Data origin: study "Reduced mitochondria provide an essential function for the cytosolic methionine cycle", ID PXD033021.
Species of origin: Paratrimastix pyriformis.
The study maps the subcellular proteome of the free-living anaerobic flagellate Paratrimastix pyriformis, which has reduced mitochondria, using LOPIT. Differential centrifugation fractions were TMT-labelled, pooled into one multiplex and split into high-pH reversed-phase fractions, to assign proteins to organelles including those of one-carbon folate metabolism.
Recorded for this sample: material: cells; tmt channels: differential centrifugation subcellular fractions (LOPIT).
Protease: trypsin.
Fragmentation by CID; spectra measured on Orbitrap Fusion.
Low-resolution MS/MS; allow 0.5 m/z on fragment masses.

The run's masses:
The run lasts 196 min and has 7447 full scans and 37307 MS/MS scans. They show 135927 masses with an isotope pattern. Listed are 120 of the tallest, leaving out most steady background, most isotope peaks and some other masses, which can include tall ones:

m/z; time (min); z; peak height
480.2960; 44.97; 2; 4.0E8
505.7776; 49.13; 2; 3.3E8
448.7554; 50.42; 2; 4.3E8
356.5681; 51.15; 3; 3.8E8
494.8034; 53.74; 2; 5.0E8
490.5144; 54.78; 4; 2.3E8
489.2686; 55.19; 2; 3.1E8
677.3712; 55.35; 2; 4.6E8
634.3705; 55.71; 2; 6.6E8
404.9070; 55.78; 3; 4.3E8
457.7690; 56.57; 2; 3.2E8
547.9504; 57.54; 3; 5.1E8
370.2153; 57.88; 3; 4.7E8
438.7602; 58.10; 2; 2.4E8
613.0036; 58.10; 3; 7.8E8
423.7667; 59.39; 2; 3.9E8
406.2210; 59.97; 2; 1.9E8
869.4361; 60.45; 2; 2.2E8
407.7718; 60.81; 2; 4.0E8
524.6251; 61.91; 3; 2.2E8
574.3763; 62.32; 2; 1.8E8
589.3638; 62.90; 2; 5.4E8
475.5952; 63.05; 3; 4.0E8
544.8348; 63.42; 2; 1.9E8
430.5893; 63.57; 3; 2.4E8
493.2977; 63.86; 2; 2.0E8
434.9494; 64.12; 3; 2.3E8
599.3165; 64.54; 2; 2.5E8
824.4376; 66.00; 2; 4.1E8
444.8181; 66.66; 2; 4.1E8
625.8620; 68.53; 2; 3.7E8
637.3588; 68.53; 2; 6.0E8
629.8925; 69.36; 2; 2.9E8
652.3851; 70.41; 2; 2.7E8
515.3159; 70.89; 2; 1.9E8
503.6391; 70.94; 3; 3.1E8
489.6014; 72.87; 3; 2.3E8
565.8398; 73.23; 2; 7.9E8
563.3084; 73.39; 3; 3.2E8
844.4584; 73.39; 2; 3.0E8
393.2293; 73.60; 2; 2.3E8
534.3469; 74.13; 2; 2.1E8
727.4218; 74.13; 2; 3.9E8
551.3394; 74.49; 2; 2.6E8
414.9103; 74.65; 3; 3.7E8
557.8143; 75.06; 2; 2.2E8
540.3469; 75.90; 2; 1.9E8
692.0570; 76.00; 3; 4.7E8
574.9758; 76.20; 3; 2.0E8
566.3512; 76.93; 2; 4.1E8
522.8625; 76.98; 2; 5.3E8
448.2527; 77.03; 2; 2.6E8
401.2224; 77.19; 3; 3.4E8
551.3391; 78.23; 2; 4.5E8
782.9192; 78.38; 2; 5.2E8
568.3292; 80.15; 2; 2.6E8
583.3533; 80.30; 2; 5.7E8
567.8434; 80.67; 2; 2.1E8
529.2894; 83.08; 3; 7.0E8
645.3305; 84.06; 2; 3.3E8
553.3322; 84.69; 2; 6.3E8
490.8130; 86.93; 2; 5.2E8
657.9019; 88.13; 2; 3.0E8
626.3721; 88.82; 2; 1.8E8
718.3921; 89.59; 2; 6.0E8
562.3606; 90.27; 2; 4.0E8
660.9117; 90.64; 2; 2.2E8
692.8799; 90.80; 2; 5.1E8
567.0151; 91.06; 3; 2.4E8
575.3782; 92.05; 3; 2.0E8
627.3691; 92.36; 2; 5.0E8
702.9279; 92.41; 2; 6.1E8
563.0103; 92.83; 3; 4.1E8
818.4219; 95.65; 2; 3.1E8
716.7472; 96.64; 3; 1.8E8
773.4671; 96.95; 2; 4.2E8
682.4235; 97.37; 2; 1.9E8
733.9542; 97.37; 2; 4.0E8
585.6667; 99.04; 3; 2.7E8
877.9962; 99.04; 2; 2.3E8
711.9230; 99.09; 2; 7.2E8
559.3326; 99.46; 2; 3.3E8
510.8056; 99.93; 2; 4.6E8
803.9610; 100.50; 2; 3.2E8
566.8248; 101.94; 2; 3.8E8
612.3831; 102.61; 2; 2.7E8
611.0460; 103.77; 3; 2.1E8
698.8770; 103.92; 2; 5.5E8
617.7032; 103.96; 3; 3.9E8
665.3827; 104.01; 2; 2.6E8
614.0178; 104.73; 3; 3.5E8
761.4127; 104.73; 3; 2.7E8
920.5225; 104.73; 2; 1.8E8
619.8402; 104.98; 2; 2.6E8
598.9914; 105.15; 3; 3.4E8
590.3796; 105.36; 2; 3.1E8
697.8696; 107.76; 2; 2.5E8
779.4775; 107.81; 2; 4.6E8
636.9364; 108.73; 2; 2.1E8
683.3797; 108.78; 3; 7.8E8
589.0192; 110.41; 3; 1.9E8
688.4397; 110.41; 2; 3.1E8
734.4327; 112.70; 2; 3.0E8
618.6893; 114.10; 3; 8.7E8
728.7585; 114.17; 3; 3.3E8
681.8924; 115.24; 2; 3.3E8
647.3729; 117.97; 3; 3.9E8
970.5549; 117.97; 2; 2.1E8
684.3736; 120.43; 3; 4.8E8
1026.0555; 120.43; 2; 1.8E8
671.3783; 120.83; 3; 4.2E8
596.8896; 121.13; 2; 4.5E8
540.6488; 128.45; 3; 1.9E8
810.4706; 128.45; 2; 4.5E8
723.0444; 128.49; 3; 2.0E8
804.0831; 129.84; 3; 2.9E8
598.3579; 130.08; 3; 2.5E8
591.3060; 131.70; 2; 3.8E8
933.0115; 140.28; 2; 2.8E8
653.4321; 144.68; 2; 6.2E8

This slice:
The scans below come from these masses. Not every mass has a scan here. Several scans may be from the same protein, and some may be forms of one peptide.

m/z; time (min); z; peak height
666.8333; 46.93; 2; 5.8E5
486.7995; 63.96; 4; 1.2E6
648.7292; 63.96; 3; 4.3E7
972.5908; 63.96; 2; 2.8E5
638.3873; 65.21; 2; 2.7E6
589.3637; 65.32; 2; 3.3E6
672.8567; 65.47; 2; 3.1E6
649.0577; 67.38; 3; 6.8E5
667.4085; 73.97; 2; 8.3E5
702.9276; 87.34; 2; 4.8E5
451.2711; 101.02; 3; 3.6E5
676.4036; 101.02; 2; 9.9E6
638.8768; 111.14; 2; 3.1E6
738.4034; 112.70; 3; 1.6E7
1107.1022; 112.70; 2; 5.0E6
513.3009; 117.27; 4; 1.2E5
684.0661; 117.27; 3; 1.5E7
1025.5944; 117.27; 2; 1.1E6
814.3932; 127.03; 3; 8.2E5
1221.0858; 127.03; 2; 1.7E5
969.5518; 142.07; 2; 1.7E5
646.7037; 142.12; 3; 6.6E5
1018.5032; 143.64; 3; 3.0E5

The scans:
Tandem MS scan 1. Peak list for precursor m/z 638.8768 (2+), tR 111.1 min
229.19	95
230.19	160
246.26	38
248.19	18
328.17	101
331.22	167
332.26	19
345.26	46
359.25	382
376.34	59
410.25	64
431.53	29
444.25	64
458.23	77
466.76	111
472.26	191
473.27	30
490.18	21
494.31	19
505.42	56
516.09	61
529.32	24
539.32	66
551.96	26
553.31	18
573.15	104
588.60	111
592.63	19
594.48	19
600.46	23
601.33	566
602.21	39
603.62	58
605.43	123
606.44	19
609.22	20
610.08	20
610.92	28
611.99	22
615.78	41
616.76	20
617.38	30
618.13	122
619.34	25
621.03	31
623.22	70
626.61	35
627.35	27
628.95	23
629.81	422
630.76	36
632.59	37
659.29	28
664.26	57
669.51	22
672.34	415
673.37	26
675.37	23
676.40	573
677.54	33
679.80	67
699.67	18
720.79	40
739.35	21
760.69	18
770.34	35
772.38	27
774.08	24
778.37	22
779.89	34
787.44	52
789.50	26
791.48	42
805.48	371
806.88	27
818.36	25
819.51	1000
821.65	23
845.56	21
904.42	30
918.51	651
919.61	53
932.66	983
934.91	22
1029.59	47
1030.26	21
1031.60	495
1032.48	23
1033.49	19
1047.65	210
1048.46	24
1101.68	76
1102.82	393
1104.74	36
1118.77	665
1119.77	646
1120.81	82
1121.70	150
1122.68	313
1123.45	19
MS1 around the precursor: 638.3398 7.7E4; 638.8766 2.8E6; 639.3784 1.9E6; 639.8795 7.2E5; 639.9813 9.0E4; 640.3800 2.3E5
Sequence: [TMT6plex]-ELEAFIVAR - 99%
From: Dynein heavy chain (PAPYR_11509, A0ABQ8U988)
Annotated peaks: 819.51 -> b5, 932.66 -> b6, 918.51 -> y8, 676.40 -> y6, 601.33 -> b3, 1031.60 -> b7, 629.81 -> p-H2O++, 672.34 -> b4, 359.25 -> b1, 805.48 -> y7, 472.26 -> b2, 331.22 -> a1, 605.43 -> y5, 328.17 -> y3-NH3, 229.19 -> y2-NH3, 458.23 -> y4, 444.25 -> a2, 919.61 -> y8 M+1, 787.44 -> y7-H2O, 345.26 -> y3, 791.48 -> a5, 602.21 -> b3 M+1, 246.26 -> y2, 677.54 -> y6 M+1, 473.27 -> b2 M+1, 673.37 -> b4 M+1, 1032.48 -> b7 M+1, 606.44 -> y5 M+1

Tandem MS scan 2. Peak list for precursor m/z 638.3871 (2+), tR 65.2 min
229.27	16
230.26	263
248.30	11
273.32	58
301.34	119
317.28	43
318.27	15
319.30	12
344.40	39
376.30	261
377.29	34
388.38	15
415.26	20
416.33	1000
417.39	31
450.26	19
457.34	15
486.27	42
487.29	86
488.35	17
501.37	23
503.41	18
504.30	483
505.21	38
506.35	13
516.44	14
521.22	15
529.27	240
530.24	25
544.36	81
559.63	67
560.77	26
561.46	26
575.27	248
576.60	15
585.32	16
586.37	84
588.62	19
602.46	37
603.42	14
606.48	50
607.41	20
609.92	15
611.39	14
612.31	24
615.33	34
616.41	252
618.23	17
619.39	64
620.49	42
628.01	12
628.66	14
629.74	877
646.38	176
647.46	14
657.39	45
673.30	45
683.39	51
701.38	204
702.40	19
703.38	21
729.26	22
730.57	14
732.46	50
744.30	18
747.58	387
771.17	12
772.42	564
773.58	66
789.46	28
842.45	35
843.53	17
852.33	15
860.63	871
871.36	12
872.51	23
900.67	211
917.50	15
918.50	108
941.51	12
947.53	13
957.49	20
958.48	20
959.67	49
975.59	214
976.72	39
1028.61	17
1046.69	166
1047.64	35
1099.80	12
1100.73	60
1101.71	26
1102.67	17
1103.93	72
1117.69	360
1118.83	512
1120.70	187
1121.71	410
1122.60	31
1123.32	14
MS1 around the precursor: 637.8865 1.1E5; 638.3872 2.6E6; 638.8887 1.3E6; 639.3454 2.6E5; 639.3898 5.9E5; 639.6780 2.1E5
Sequence: [TMT6plex]-ADLTAAQK[TMT6plex] - 99%
From: Dynein heavy chain (PAPYR_11509, A0ABQ8U988)
Annotated peaks: 416.33 -> b2, 629.74 -> p-H2O++, 860.63 -> y6, 772.42 -> b6, 504.30 -> y2, 747.58 -> y5, 376.30 -> y1, 575.27 -> y3, 529.27 -> b3, 975.59 -> y7, 900.67 -> b7, 701.38 -> b5, 646.38 -> y4, 301.34 -> b1, 487.29 -> y2-NH3, 773.58 -> b6 M+1, 273.32 -> a1, 683.39 -> b5-H2O, 486.27 -> y2-H2O, 976.72 -> y7 M+1, 505.21 -> y2 M+1, 602.46 -> a4, 842.45 -> y6-H2O, 377.29 -> y1 M+1, 417.39 -> b2 M+1, 530.24 -> b3 M+1, 612.31 -> b4-H2O, 501.37 -> a3, 872.51 -> a7, 702.40 -> b5 M+1, 488.35 -> y2-NH3 M+1, 647.46 -> y4 M+1

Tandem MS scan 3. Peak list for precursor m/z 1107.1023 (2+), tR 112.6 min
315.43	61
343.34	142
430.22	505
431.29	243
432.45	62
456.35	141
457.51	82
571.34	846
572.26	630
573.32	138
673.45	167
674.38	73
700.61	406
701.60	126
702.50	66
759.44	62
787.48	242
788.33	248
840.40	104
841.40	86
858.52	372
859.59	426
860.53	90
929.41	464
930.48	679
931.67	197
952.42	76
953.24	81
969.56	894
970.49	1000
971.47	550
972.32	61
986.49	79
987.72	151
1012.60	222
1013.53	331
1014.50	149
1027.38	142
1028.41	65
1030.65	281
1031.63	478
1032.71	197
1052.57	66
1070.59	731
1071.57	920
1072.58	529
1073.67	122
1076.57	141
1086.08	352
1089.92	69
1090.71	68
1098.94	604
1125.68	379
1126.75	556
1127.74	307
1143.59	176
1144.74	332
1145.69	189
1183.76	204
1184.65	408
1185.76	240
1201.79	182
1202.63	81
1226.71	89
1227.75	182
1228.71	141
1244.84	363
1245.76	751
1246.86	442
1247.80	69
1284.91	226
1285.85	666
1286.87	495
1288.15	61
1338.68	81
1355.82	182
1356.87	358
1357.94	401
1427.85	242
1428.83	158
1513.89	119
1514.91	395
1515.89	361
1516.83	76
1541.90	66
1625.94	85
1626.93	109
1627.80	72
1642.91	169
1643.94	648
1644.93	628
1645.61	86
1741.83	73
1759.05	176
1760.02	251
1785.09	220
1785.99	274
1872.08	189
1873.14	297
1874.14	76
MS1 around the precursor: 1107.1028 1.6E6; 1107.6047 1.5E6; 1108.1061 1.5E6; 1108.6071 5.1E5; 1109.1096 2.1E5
Sequence: [TMT6plex]-IIDESAATITPAQGADAALR - 99%
From: 3-ketodihydrosphingosine reductase (PAPYR_7502, A0ABQ8UCV7)
Annotated peaks: 969.56 -> y10, 571.34 -> b3, 1070.59 -> y11, 1098.94 -> p-NH3++, 430.22 -> y4, 929.41 -> b7, 700.61 -> b4, 1125.68 -> b9-H2O, 858.52 -> b6, 1244.84 -> b10, 1030.65 -> b8, 787.48 -> b5, 1284.91 -> y13, 1012.60 -> b8-H2O, 1183.76 -> y12, 1355.82 -> y14, 1143.59 -> b9, 1642.91 -> y17, 673.45 -> y7, 343.34 -> b1, 456.35 -> b2, 701.60 -> b4 M+1, 1513.89 -> y16, 840.40 -> b6-H2O, 1226.71 -> b10-H2O, 1338.68 -> y14-NH3, 952.42 -> y10-NH3, 674.38 -> y7 M+1, 1052.57 -> y11-H2O, 759.44 -> a5, 315.43 -> a1

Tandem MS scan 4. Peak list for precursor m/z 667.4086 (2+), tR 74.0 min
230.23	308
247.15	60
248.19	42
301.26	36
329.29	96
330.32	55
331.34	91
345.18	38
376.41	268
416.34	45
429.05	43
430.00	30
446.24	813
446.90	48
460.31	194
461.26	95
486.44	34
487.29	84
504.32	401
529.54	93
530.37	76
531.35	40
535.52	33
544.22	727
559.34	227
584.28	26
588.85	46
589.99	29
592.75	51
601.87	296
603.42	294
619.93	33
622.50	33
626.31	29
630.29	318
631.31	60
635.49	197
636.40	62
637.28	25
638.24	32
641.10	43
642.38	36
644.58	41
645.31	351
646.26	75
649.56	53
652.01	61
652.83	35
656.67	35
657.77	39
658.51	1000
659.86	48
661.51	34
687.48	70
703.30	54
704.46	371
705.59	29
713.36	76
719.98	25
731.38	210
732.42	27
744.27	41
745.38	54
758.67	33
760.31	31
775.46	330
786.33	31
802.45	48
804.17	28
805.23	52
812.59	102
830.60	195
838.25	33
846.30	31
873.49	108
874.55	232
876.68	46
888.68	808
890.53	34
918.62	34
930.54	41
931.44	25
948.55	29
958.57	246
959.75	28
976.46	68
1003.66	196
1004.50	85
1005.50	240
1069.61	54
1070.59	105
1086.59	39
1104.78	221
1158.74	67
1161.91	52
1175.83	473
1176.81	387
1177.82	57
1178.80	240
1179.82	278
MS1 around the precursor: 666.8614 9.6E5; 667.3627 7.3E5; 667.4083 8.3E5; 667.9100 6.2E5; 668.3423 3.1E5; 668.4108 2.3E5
Sequence: [TMT6plex]-TDLATVQK[TMT6plex] - 99%
From: Dynein heavy chain (PAPYR_11509, A0ABQ8U988)
Annotated peaks: 658.51 -> p-H2O++, 446.24 -> b2, 888.68 -> y6, 504.32 -> y2, 704.46 -> y4, 775.46 -> y5, 630.29 -> b4, 603.42 -> y3, 376.41 -> y1, 958.57 -> b7, 559.34 -> b3, 731.38 -> b5, 1003.66 -> y7, 830.60 -> b6, 331.34 -> b1, 1004.50 -> y7 M+1, 487.29 -> y2-NH3, 713.36 -> b5-H2O, 687.48 -> y4-NH3, 631.31 -> b4 M+1, 802.45 -> a6, 930.54 -> a7, 705.59 -> y4 M+1, 959.75 -> b7 M+1, 732.42 -> b5 M+1

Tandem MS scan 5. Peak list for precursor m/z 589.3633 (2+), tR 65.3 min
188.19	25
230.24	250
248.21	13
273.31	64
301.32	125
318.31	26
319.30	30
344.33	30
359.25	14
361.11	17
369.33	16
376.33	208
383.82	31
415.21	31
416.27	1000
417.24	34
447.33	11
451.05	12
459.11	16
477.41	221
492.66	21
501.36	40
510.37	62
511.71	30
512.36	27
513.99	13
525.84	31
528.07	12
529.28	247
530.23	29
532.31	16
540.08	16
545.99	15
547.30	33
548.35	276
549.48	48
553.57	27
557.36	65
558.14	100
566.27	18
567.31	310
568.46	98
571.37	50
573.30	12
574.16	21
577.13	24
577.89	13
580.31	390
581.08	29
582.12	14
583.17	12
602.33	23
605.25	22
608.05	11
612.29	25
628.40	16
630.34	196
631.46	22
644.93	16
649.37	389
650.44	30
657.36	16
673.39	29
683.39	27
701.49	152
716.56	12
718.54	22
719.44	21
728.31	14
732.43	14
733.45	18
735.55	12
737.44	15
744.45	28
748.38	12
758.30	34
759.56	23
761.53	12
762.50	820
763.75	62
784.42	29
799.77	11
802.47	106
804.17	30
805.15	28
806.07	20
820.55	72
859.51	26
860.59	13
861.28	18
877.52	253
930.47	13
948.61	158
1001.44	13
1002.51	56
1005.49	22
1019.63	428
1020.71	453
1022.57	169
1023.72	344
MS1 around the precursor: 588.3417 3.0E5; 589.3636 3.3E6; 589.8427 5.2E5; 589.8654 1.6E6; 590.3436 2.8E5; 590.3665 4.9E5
Sequence: [TMT6plex]-ADLTATK[TMT6plex] - 90%
From: Dynein heavy chain (PAPYR_11509, A0ABQ8U988)
Annotated peaks: 416.27 -> b2, 762.50 -> y5, 580.31 -> p-H2O++, 649.37 -> y4, 548.35 -> y3, 877.52 -> y6, 529.28 -> b3, 477.41 -> y2, 376.33 -> y1, 630.34 -> b4, 701.49 -> b5, 301.32 -> b1, 802.47 -> b6, 273.31 -> a1, 549.48 -> y3 M+1, 501.36 -> a3, 417.24 -> b2 M+1, 650.44 -> y4 M+1, 673.39 -> a5, 784.42 -> b6-H2O, 530.23 -> b3 M+1, 744.45 -> y5-H2O, 683.39 -> b5-H2O, 859.51 -> y6-H2O, 612.29 -> b4-H2O, 602.33 -> a4

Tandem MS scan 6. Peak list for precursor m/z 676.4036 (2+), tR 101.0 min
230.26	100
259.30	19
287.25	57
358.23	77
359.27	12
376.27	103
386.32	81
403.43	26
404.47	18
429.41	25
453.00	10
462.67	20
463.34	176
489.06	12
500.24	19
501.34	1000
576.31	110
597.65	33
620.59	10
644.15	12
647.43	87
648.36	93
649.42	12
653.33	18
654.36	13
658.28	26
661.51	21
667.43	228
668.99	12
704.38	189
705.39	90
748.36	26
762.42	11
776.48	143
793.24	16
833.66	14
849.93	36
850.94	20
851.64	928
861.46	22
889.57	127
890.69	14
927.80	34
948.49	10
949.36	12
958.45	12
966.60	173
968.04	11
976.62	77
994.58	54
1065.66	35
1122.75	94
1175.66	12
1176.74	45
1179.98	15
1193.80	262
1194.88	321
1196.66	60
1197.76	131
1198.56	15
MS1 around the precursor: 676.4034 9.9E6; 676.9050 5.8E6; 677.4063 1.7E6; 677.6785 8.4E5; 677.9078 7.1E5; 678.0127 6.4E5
Sequence: [TMT6plex]-GVDFGALSK[TMT6plex] - 99%
From: Dynein heavy chain (PAPYR_11509, A0ABQ8U988)
Annotated peaks: 501.34 -> b3, 851.64 -> y6, 667.43 -> p-H2O++, 704.38 -> y5, 463.34 -> y2, 966.60 -> y7, 776.48 -> b6, 889.57 -> b7, 576.31 -> y3, 376.27 -> y1, 648.36 -> b4, 647.43 -> y4, 386.32 -> b2, 976.62 -> b8, 287.25 -> b1, 1065.66 -> y8, 861.46 -> a7, 890.69 -> b7 M+1, 649.42 -> b4 M+1

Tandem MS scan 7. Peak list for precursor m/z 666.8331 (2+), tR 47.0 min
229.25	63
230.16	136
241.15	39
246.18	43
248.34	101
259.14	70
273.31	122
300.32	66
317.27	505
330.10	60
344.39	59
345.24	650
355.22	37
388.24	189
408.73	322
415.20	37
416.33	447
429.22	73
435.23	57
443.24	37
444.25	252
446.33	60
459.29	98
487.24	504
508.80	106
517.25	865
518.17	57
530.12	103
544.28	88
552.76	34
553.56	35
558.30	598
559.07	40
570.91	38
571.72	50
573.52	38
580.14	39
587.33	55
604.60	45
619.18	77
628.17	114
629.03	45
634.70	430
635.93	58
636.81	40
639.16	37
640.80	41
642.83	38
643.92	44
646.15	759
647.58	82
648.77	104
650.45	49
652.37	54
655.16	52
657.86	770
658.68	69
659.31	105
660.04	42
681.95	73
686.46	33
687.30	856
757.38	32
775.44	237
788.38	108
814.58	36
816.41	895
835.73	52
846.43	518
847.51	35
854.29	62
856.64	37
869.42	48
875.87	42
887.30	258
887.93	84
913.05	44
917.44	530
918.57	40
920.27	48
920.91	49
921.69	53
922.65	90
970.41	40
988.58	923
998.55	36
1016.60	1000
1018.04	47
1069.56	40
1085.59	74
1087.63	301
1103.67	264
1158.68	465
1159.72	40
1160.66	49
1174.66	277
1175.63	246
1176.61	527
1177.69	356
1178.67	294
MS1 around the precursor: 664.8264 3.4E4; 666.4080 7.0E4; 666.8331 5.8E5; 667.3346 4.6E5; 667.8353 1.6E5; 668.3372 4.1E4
Sequence: [TMT6plex]-DAAAEEAEAAR - 99%
From: Signal recognition particle-docking protein FtsY (PAPYR_7225, A0ABQ8UGN3)
Annotated peaks: 1016.60 -> b8, 988.58 -> y10, 816.41 -> b6, 517.25 -> y5, 687.30 -> b5, 657.86 -> p-H2O++, 646.15 -> y6, 345.24 -> b1, 558.30 -> b4, 917.44 -> y9, 846.43 -> y8, 317.27 -> y3 or a1, 487.24 -> b3, 1158.68 -> b10, 416.33 -> b2, 1087.63 -> b9, 887.30 -> b7, 775.44 -> y7, 388.24 -> a2 or y7++, 788.38 -> a6, 659.31 -> a5, 459.29 -> a3 or y9++, 429.22 -> y4-NH3, 229.25 -> y2-NH3, 446.33 -> y4, 518.17 -> y5 M+1, 869.42 -> b7-H2O, 246.18 -> y2, 918.57 -> y9 M+1, 970.41 -> y10-H2O, 1159.72 -> b10 M+1, 1069.56 -> b9-H2O, 998.55 -> b8-H2O, 847.51 -> y8 M+1, 757.38 -> y7-H2O

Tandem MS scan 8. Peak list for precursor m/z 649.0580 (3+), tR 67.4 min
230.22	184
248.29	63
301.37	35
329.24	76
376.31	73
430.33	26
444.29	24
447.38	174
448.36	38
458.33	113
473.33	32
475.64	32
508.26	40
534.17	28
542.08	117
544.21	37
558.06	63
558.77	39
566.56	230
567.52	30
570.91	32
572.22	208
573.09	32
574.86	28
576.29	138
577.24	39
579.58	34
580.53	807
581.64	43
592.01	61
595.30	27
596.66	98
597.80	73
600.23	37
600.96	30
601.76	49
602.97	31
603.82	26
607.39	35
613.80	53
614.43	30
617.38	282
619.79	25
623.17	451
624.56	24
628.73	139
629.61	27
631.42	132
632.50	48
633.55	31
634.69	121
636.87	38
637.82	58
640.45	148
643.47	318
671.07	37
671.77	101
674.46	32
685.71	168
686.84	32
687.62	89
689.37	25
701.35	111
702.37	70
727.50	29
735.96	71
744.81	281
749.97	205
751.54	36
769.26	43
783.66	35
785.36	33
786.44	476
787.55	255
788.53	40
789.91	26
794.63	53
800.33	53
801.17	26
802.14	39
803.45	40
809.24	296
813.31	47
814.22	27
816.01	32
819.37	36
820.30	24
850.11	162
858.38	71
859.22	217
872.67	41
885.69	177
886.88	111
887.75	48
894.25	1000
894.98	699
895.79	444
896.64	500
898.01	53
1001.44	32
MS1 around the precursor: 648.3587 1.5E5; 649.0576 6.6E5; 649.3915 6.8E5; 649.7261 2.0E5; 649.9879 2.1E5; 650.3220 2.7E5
Sequence: [TMT6plex]-VENQ[Deamidated]TK[TMT6plex]PIEAK[TMT6plex] - 55%; or [TMT6plex]-VEN[Deamidated]QTK[TMT6plex]PIEAK[TMT6plex] - 45%
From: 3-ketodihydrosphingosine reductase (PAPYR_7502, A0ABQ8UCV7)
Annotated peaks for the leading candidate: 580.53 -> b6++, 786.44 -> y5, 623.17 -> y7++, 809.24 -> y10++, 744.81 -> y9++, 787.55 -> y5 M+1, 572.22 -> b3 or y6++, 749.97 -> b9++, 447.38 -> y2, 685.71 -> b8++, 628.73 -> b7++, 576.29 -> y3, 458.33 -> b2, 701.35 -> b4, 687.62 -> y8++, 329.24 -> b1, 376.31 -> y1, 577.24 -> y3 M+1, 448.36 -> y2 M+1, 689.37 -> y4

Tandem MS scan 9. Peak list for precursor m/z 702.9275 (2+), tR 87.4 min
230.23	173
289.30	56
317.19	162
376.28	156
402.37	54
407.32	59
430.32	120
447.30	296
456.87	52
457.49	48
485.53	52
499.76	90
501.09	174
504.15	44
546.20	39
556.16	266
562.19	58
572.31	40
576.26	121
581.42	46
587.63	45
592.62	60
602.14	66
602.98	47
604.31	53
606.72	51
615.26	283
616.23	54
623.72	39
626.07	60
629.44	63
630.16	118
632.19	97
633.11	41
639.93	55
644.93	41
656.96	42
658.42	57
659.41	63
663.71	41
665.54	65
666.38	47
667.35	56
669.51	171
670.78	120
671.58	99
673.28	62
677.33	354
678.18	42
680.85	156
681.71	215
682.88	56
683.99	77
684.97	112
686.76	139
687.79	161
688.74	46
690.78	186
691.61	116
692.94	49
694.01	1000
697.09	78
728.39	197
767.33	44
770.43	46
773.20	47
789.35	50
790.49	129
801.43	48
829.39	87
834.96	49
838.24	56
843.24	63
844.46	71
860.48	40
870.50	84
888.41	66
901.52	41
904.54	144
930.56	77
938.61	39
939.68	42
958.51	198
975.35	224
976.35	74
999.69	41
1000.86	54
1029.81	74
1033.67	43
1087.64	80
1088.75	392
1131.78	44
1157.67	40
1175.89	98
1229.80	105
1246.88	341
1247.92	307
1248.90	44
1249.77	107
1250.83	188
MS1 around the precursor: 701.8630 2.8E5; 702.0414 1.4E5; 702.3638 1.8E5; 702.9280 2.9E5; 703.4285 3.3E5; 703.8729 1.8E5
Sequence: [TMT6plex]-SLANLTEAK[TMT6plex] - 99%
From: 3-ketodihydrosphingosine reductase (PAPYR_7502, A0ABQ8UCV7)
Annotated peaks: 694.01 -> p-H2O++, 1088.75 -> y8, 677.33 -> y4, 447.30 -> y2, 615.26 -> b4, 958.51 -> b7, 728.39 -> b5, 317.19 -> b1, 376.28 -> y1, 904.54 -> y6, 790.49 -> y5, 576.26 -> y3, 430.32 -> b2, 829.39 -> b6, 930.56 -> a7, 659.41 -> y4-H2O, 616.23 -> b4 M+1, 801.43 -> a6, 678.18 -> y4 M+1

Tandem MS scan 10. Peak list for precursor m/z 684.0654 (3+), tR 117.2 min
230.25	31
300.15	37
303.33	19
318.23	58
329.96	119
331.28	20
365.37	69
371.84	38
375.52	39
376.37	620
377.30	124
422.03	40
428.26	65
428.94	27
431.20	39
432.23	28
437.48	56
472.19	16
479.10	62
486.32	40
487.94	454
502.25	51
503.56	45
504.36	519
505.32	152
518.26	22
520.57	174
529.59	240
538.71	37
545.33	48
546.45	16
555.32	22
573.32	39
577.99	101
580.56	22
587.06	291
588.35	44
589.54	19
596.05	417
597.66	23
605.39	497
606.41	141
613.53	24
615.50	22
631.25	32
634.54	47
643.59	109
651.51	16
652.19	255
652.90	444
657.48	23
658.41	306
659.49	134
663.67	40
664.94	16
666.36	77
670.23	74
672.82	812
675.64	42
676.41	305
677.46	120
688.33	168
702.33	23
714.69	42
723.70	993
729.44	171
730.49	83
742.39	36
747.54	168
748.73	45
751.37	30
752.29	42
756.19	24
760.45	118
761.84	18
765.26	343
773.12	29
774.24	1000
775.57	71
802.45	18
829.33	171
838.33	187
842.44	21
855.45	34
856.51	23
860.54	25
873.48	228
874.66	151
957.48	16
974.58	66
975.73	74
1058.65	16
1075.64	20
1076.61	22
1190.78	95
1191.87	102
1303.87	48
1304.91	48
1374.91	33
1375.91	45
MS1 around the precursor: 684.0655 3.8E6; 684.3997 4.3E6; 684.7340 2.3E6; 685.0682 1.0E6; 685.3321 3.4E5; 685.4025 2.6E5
Sequence: [TMT6plex]-TTLQSLTTDLAATQK[TMT6plex] - 99%
From: Dynein heavy chain (PAPYR_11509, A0ABQ8U988)
Annotated peaks: 774.24 -> b13++, 723.70 -> b12++, 376.37 -> y1, 504.36 -> y2, 605.39 -> y3, 487.94 -> b7++, 596.05 -> b9++, 765.26 -> b13-H2O++, 658.41 -> y4-H2O, 676.41 -> y4, 587.06 -> b9-H2O++, 652.19 -> b10++, 873.48 -> b6, 838.33 -> b14++, 729.44 -> y5-H2O, 688.33 -> b11++, 747.54 -> y5, 505.32 -> y2 M+1, 874.66 -> b6 M+1, 606.41 -> y3 M+1, 659.49 -> y4-H2O M+1, 377.30 -> y1 M+1, 677.46 -> y4 M+1, 760.45 -> b5, 643.59 -> b10-H2O++, 1190.78 -> b9, 975.73 -> y7, 974.58 -> b7, 545.33 -> b3, 1303.87 -> b10, 1304.91 -> b10 M+1, 748.73 -> y5 M+1, 588.35 -> y3-NH3, 486.32 -> y2-H2O, 1374.91 -> b11, 1076.61 -> y8, 331.28 -> b1, 1075.64 -> b8, 589.54 -> y3-NH3 M+1, 546.45 -> b3 M+1

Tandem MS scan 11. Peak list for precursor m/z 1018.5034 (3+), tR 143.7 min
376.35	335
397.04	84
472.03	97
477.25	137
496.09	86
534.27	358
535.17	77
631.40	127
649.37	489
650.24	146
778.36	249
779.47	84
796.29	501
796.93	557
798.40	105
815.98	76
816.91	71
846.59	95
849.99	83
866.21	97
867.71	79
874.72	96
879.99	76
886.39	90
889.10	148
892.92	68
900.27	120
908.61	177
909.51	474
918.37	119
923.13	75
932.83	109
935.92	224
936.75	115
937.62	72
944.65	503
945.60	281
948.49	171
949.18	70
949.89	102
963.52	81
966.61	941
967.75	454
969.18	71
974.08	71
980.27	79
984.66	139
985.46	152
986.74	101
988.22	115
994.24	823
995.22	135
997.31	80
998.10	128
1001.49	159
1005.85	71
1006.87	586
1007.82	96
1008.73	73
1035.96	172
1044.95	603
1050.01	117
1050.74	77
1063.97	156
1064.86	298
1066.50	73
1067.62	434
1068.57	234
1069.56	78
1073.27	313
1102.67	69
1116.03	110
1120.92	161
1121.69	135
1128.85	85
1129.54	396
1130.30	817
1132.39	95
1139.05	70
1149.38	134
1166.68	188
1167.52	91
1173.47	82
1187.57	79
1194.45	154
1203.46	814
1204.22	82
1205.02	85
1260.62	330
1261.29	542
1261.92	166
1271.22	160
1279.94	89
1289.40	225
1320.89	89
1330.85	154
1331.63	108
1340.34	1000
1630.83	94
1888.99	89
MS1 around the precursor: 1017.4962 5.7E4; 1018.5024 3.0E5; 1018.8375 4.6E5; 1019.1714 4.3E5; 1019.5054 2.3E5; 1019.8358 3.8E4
Sequence: C[Carbamidomethyl]HVVPC[Carbamidomethyl]DVTNYTALDAAVTGLFDGTK[TMT6plex] - 99%
From: 3-ketodihydrosphingosine reductase (PAPYR_7502, A0ABQ8UCV7)
Annotated peaks: 966.61 -> y7, 994.24 -> b18++, 1203.46 -> b22++, 1044.95 -> b19++, 944.65 -> b17++, 796.29 -> y5, 649.37 -> y4, 909.51 -> y6, 967.75 -> y7 M+1, 1067.62 -> y8, 1129.54 -> b21++, 534.27 -> y3, 376.35 -> y1, 1260.62 -> b23++, 1073.27 -> b20++, 1289.40 -> b24++, 1166.68 -> y9, 948.49 -> y7-H2O, 1330.85 -> b25-H2O++, 650.24 -> y4 M+1, 477.25 -> y2, 631.40 -> y4-H2O, 1630.83 -> b14, 1167.52 -> y9 M+1, 1279.94 -> y22++, 496.09 -> b4, 397.04 -> b3, 1050.74 -> y8-NH3, 535.17 -> y3 M+1, 815.98 -> b14++

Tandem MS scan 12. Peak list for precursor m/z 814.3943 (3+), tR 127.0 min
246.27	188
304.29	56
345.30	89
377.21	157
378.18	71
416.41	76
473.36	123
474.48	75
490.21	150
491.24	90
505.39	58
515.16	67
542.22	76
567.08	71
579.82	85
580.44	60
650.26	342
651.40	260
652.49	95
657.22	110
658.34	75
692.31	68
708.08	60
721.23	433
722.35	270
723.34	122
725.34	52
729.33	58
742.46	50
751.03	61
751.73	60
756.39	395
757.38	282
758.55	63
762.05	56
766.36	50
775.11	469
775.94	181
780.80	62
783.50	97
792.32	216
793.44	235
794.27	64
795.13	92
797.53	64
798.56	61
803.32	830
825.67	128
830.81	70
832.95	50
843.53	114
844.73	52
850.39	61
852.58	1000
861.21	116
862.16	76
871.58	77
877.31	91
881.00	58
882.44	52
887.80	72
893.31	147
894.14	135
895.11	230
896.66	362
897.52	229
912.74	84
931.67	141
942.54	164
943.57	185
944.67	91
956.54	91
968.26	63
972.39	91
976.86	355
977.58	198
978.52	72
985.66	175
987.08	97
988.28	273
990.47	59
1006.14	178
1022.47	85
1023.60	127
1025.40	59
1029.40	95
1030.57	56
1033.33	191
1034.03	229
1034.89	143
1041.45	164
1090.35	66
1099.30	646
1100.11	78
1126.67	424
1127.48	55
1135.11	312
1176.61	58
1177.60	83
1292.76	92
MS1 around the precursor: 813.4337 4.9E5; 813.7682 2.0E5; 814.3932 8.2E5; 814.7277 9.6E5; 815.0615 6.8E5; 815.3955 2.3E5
Sequence: [TMT6plex]-ALQDVGESFDQETAAC[Carbamidomethyl]LMAR - 99%
From: Protein transport protein SEC23 (PAPYR_4049, A0ABQ8UL90)
Annotated peaks: 775.11 -> b12++, 721.23 -> y6, 756.39 -> b5, 896.66 -> b15++, 976.86 -> b16++, 650.26 -> y5, 792.32 -> y7, 942.54 -> b7, 377.21 -> y3, 490.21 -> y4, 893.31 -> y8 or y16++, 825.67 -> b13++, 861.21 -> b14++, 843.53 -> y15++, 657.22 -> b4, 1029.40 -> b8, 1022.47 -> y9, 542.22 -> b3, 1176.61 -> b9, 1030.57 -> b8 M+1

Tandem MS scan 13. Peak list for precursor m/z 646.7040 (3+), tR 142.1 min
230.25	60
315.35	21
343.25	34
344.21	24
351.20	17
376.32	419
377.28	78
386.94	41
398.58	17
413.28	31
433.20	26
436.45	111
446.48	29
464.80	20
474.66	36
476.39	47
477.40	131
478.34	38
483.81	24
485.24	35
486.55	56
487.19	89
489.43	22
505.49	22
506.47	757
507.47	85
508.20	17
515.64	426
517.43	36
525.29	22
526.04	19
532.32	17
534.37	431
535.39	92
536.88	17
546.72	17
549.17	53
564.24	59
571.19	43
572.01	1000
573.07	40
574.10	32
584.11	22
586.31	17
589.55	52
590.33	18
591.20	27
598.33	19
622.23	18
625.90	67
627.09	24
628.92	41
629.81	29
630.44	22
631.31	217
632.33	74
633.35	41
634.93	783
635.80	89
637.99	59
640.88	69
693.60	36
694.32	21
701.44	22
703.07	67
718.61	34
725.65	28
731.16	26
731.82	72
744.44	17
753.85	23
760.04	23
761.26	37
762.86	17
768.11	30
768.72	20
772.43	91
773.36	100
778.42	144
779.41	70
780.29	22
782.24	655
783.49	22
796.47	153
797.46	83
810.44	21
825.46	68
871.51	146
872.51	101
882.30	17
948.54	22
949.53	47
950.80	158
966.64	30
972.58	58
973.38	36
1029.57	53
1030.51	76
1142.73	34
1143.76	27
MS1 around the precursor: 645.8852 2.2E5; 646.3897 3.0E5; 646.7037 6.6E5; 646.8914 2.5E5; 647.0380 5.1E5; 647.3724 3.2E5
Against scan 11, this peptide measures about 1115.40 Da lighter. Shared peaks include scan 11's y1, y2, y3, y5 and y7. Moved by the same mass, divided by the ion's charge: that scan's b18++ to 436.45 (b7++ here), b19++ to 487.19 (b8++ here), b20++ to 515.64 (b9++ here), b21++ to 572.01 (b10++ here).
Sequence: [TMT6plex]-TALDAAVTGLFDGTK[TMT6plex] - 99%
From: 3-ketodihydrosphingosine reductase (PAPYR_7502, A0ABQ8UCV7)
Annotated peaks: 572.01 -> b10++, 506.47 -> b9-H2O++, 782.24 -> b14++, 534.37 -> y3, 515.64 -> b9++, 376.32 -> y1, 631.31 -> y4-H2O, 796.47 -> y5, 871.51 -> b7, 778.42 -> y5-H2O, 477.40 -> y2, 436.45 -> b7++, 872.51 -> b7 M+1, 535.39 -> y3 M+1, 772.43 -> b6, 487.19 -> b8++, 797.46 -> y5 M+1, 377.28 -> y1 M+1, 972.58 -> b8, 1029.57 -> b9, 478.34 -> y2 M+1, 1142.73 -> b10, 966.64 -> y7, 1143.76 -> b10 M+1, 483.81 -> y7++, 630.44 -> b4, 701.44 -> b5

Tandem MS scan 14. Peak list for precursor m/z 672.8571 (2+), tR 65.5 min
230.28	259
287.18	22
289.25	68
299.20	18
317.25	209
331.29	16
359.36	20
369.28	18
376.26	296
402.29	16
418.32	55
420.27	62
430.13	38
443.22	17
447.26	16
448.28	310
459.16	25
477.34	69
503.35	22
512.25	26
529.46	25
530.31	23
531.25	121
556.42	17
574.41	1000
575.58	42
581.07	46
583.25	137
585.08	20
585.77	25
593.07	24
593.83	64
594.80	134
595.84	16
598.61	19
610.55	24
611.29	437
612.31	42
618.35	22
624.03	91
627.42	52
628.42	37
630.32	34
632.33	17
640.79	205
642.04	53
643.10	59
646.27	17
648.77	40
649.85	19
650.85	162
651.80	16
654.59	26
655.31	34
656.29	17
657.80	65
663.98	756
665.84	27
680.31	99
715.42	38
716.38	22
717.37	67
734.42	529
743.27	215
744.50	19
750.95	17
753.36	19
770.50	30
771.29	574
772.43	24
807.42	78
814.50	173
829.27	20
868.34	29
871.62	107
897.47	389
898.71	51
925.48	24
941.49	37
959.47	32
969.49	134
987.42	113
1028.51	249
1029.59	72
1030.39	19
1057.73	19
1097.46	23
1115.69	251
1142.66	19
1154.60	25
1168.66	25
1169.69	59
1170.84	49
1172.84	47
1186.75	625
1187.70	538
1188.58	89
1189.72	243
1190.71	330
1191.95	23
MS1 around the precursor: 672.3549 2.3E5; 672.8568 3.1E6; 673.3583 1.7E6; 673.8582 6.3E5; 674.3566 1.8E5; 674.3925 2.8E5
Sequence: [TMT6plex]-SMYC[Carbamidomethyl]PTK[TMT6plex] - 99%
From: 3-ketodihydrosphingosine reductase (PAPYR_7502, A0ABQ8UCV7)
Annotated peaks: 574.41 -> y3, 663.98 -> p-H2O++, 771.29 -> b4, 734.42 -> y4, 611.29 -> b3, 897.47 -> y5, 448.28 -> b2, 376.26 -> y1, 1028.51 -> y6, 317.25 -> b1, 583.25 -> a3, 969.49 -> b6, 1029.59 -> y6 M+1, 477.34 -> y2, 289.25 -> a1, 717.37 -> y4-NH3, 420.27 -> a2, 612.31 -> b3 M+1, 575.58 -> y3 M+1, 941.49 -> a6, 868.34 -> b5, 772.43 -> b4 M+1, 753.36 -> b4-H2O

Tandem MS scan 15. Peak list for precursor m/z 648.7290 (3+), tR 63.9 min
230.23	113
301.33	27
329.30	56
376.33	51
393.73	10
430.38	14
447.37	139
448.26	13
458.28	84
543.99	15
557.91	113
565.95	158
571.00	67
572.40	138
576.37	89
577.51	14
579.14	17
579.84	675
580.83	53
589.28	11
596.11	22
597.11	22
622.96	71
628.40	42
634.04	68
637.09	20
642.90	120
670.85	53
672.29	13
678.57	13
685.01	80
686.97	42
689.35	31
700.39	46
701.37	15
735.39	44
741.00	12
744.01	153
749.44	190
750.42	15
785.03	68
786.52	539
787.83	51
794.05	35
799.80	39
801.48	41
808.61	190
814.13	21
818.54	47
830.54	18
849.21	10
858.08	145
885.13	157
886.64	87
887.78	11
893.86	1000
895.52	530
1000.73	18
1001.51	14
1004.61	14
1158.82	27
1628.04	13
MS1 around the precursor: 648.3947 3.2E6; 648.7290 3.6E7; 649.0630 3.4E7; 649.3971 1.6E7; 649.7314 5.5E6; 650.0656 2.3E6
Sequence: [TMT6plex]-VENQTK[TMT6plex]PIEAK[TMT6plex] - 99%
From: 3-ketodihydrosphingosine reductase (PAPYR_7502, A0ABQ8UCV7)
Annotated peaks: 579.84 -> b6++, 786.52 -> y5, 749.44 -> b9++, 808.61 -> y10++, 744.01 -> y9++, 447.37 -> y2, 572.40 -> b3 or y6++, 642.90 -> p-H2O+++, 576.37 -> y3, 458.28 -> b2, 685.01 -> b8++, 622.96 -> y7++, 785.03 -> b10++, 571.00 -> b6-H2O++, 329.30 -> b1, 376.33 -> y1, 700.39 -> b4, 686.97 -> y8++, 628.40 -> b7++, 801.48 -> b5, 689.35 -> y4, 1158.82 -> b6, 301.33 -> a1, 701.37 -> b4 M+1, 577.51 -> y3 M+1, 448.26 -> y2 M+1

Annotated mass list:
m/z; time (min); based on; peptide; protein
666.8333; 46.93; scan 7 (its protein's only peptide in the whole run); [TMT6plex]-DAAAEEAEAAR; Signal recognition particle-docking protein FtsY (A0ABQ8UGN3) (rests on one peptide)
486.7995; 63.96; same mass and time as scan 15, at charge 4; [TMT6plex]-VENQTK[TMT6plex]PIEAK[TMT6plex]; 3-ketodihydrosphingosine reductase (A0ABQ8UCV7)
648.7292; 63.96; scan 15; [TMT6plex]-VENQTK[TMT6plex]PIEAK[TMT6plex]; 3-ketodihydrosphingosine reductase (A0ABQ8UCV7)
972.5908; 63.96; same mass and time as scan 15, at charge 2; [TMT6plex]-VENQTK[TMT6plex]PIEAK[TMT6plex]; 3-ketodihydrosphingosine reductase (A0ABQ8UCV7)
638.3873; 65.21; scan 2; [TMT6plex]-ADLTAAQK[TMT6plex]; Dynein heavy chain (A0ABQ8U988)
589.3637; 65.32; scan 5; [TMT6plex]-ADLTATK[TMT6plex]; Dynein heavy chain (A0ABQ8U988)
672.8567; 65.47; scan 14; [TMT6plex]-SMYC[Carbamidomethyl]PTK[TMT6plex]; 3-ketodihydrosphingosine reductase (A0ABQ8UCV7)
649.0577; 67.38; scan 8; [TMT6plex]-VENQ[Deamidated]TK[TMT6plex]PIEAK[TMT6plex] (site uncertain); 3-ketodihydrosphingosine reductase (A0ABQ8UCV7)
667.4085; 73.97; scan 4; [TMT6plex]-TDLATVQK[TMT6plex]; Dynein heavy chain (A0ABQ8U988)
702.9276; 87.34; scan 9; [TMT6plex]-SLANLTEAK[TMT6plex]; 3-ketodihydrosphingosine reductase (A0ABQ8UCV7)
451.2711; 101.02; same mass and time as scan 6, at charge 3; [TMT6plex]-GVDFGALSK[TMT6plex]; Dynein heavy chain (A0ABQ8U988)
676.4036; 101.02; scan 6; [TMT6plex]-GVDFGALSK[TMT6plex]; Dynein heavy chain (A0ABQ8U988)
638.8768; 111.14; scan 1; [TMT6plex]-ELEAFIVAR; Dynein heavy chain (A0ABQ8U988)
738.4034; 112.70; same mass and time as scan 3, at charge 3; [TMT6plex]-IIDESAATITPAQGADAALR; 3-ketodihydrosphingosine reductase (A0ABQ8UCV7)
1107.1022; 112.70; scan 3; [TMT6plex]-IIDESAATITPAQGADAALR; 3-ketodihydrosphingosine reductase (A0ABQ8UCV7)
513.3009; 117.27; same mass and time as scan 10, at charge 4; [TMT6plex]-TTLQSLTTDLAATQK[TMT6plex]; Dynein heavy chain (A0ABQ8U988)
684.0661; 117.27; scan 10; [TMT6plex]-TTLQSLTTDLAATQK[TMT6plex]; Dynein heavy chain (A0ABQ8U988)
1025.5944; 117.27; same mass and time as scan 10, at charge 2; [TMT6plex]-TTLQSLTTDLAATQK[TMT6plex]; Dynein heavy chain (A0ABQ8U988)
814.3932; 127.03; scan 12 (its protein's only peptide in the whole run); [TMT6plex]-ALQDVGESFDQETAAC[Carbamidomethyl]LMAR; Protein transport protein SEC23 (A0ABQ8UL90) (rests on one peptide)
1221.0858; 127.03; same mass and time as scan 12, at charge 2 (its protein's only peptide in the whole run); [TMT6plex]-ALQDVGESFDQETAAC[Carbamidomethyl]LMAR; Protein transport protein SEC23 (A0ABQ8UL90) (rests on one peptide)
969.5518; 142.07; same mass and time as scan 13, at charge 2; [TMT6plex]-TALDAAVTGLFDGTK[TMT6plex]; 3-ketodihydrosphingosine reductase (A0ABQ8UCV7)
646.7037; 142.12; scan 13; [TMT6plex]-TALDAAVTGLFDGTK[TMT6plex]; 3-ketodihydrosphingosine reductase (A0ABQ8UCV7)
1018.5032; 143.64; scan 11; C[Carbamidomethyl]HVVPC[Carbamidomethyl]DVTNYTALDAAVTGLFDGTK[TMT6plex]; 3-ketodihydrosphingosine reductase (A0ABQ8UCV7)

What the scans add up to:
- Scans 1, 2, 4, 5, 6 and 10: 6 peptides of Dynein heavy chain (PAPYR_11509, A0ABQ8U988). These scans cover residues 249-257, 279-285, 387-394, 401-415, 719-726 and 1001-1009 of its 1203 residues.
- Scans 3, 8, 9, 11, 13, 14 and 15: 6 peptides of 3-ketodihydrosphingosine reductase (PAPYR_7502, A0ABQ8UCV7). These scans cover residues 183-191, 206-231, 314-320 and 356-386 of its 477 residues.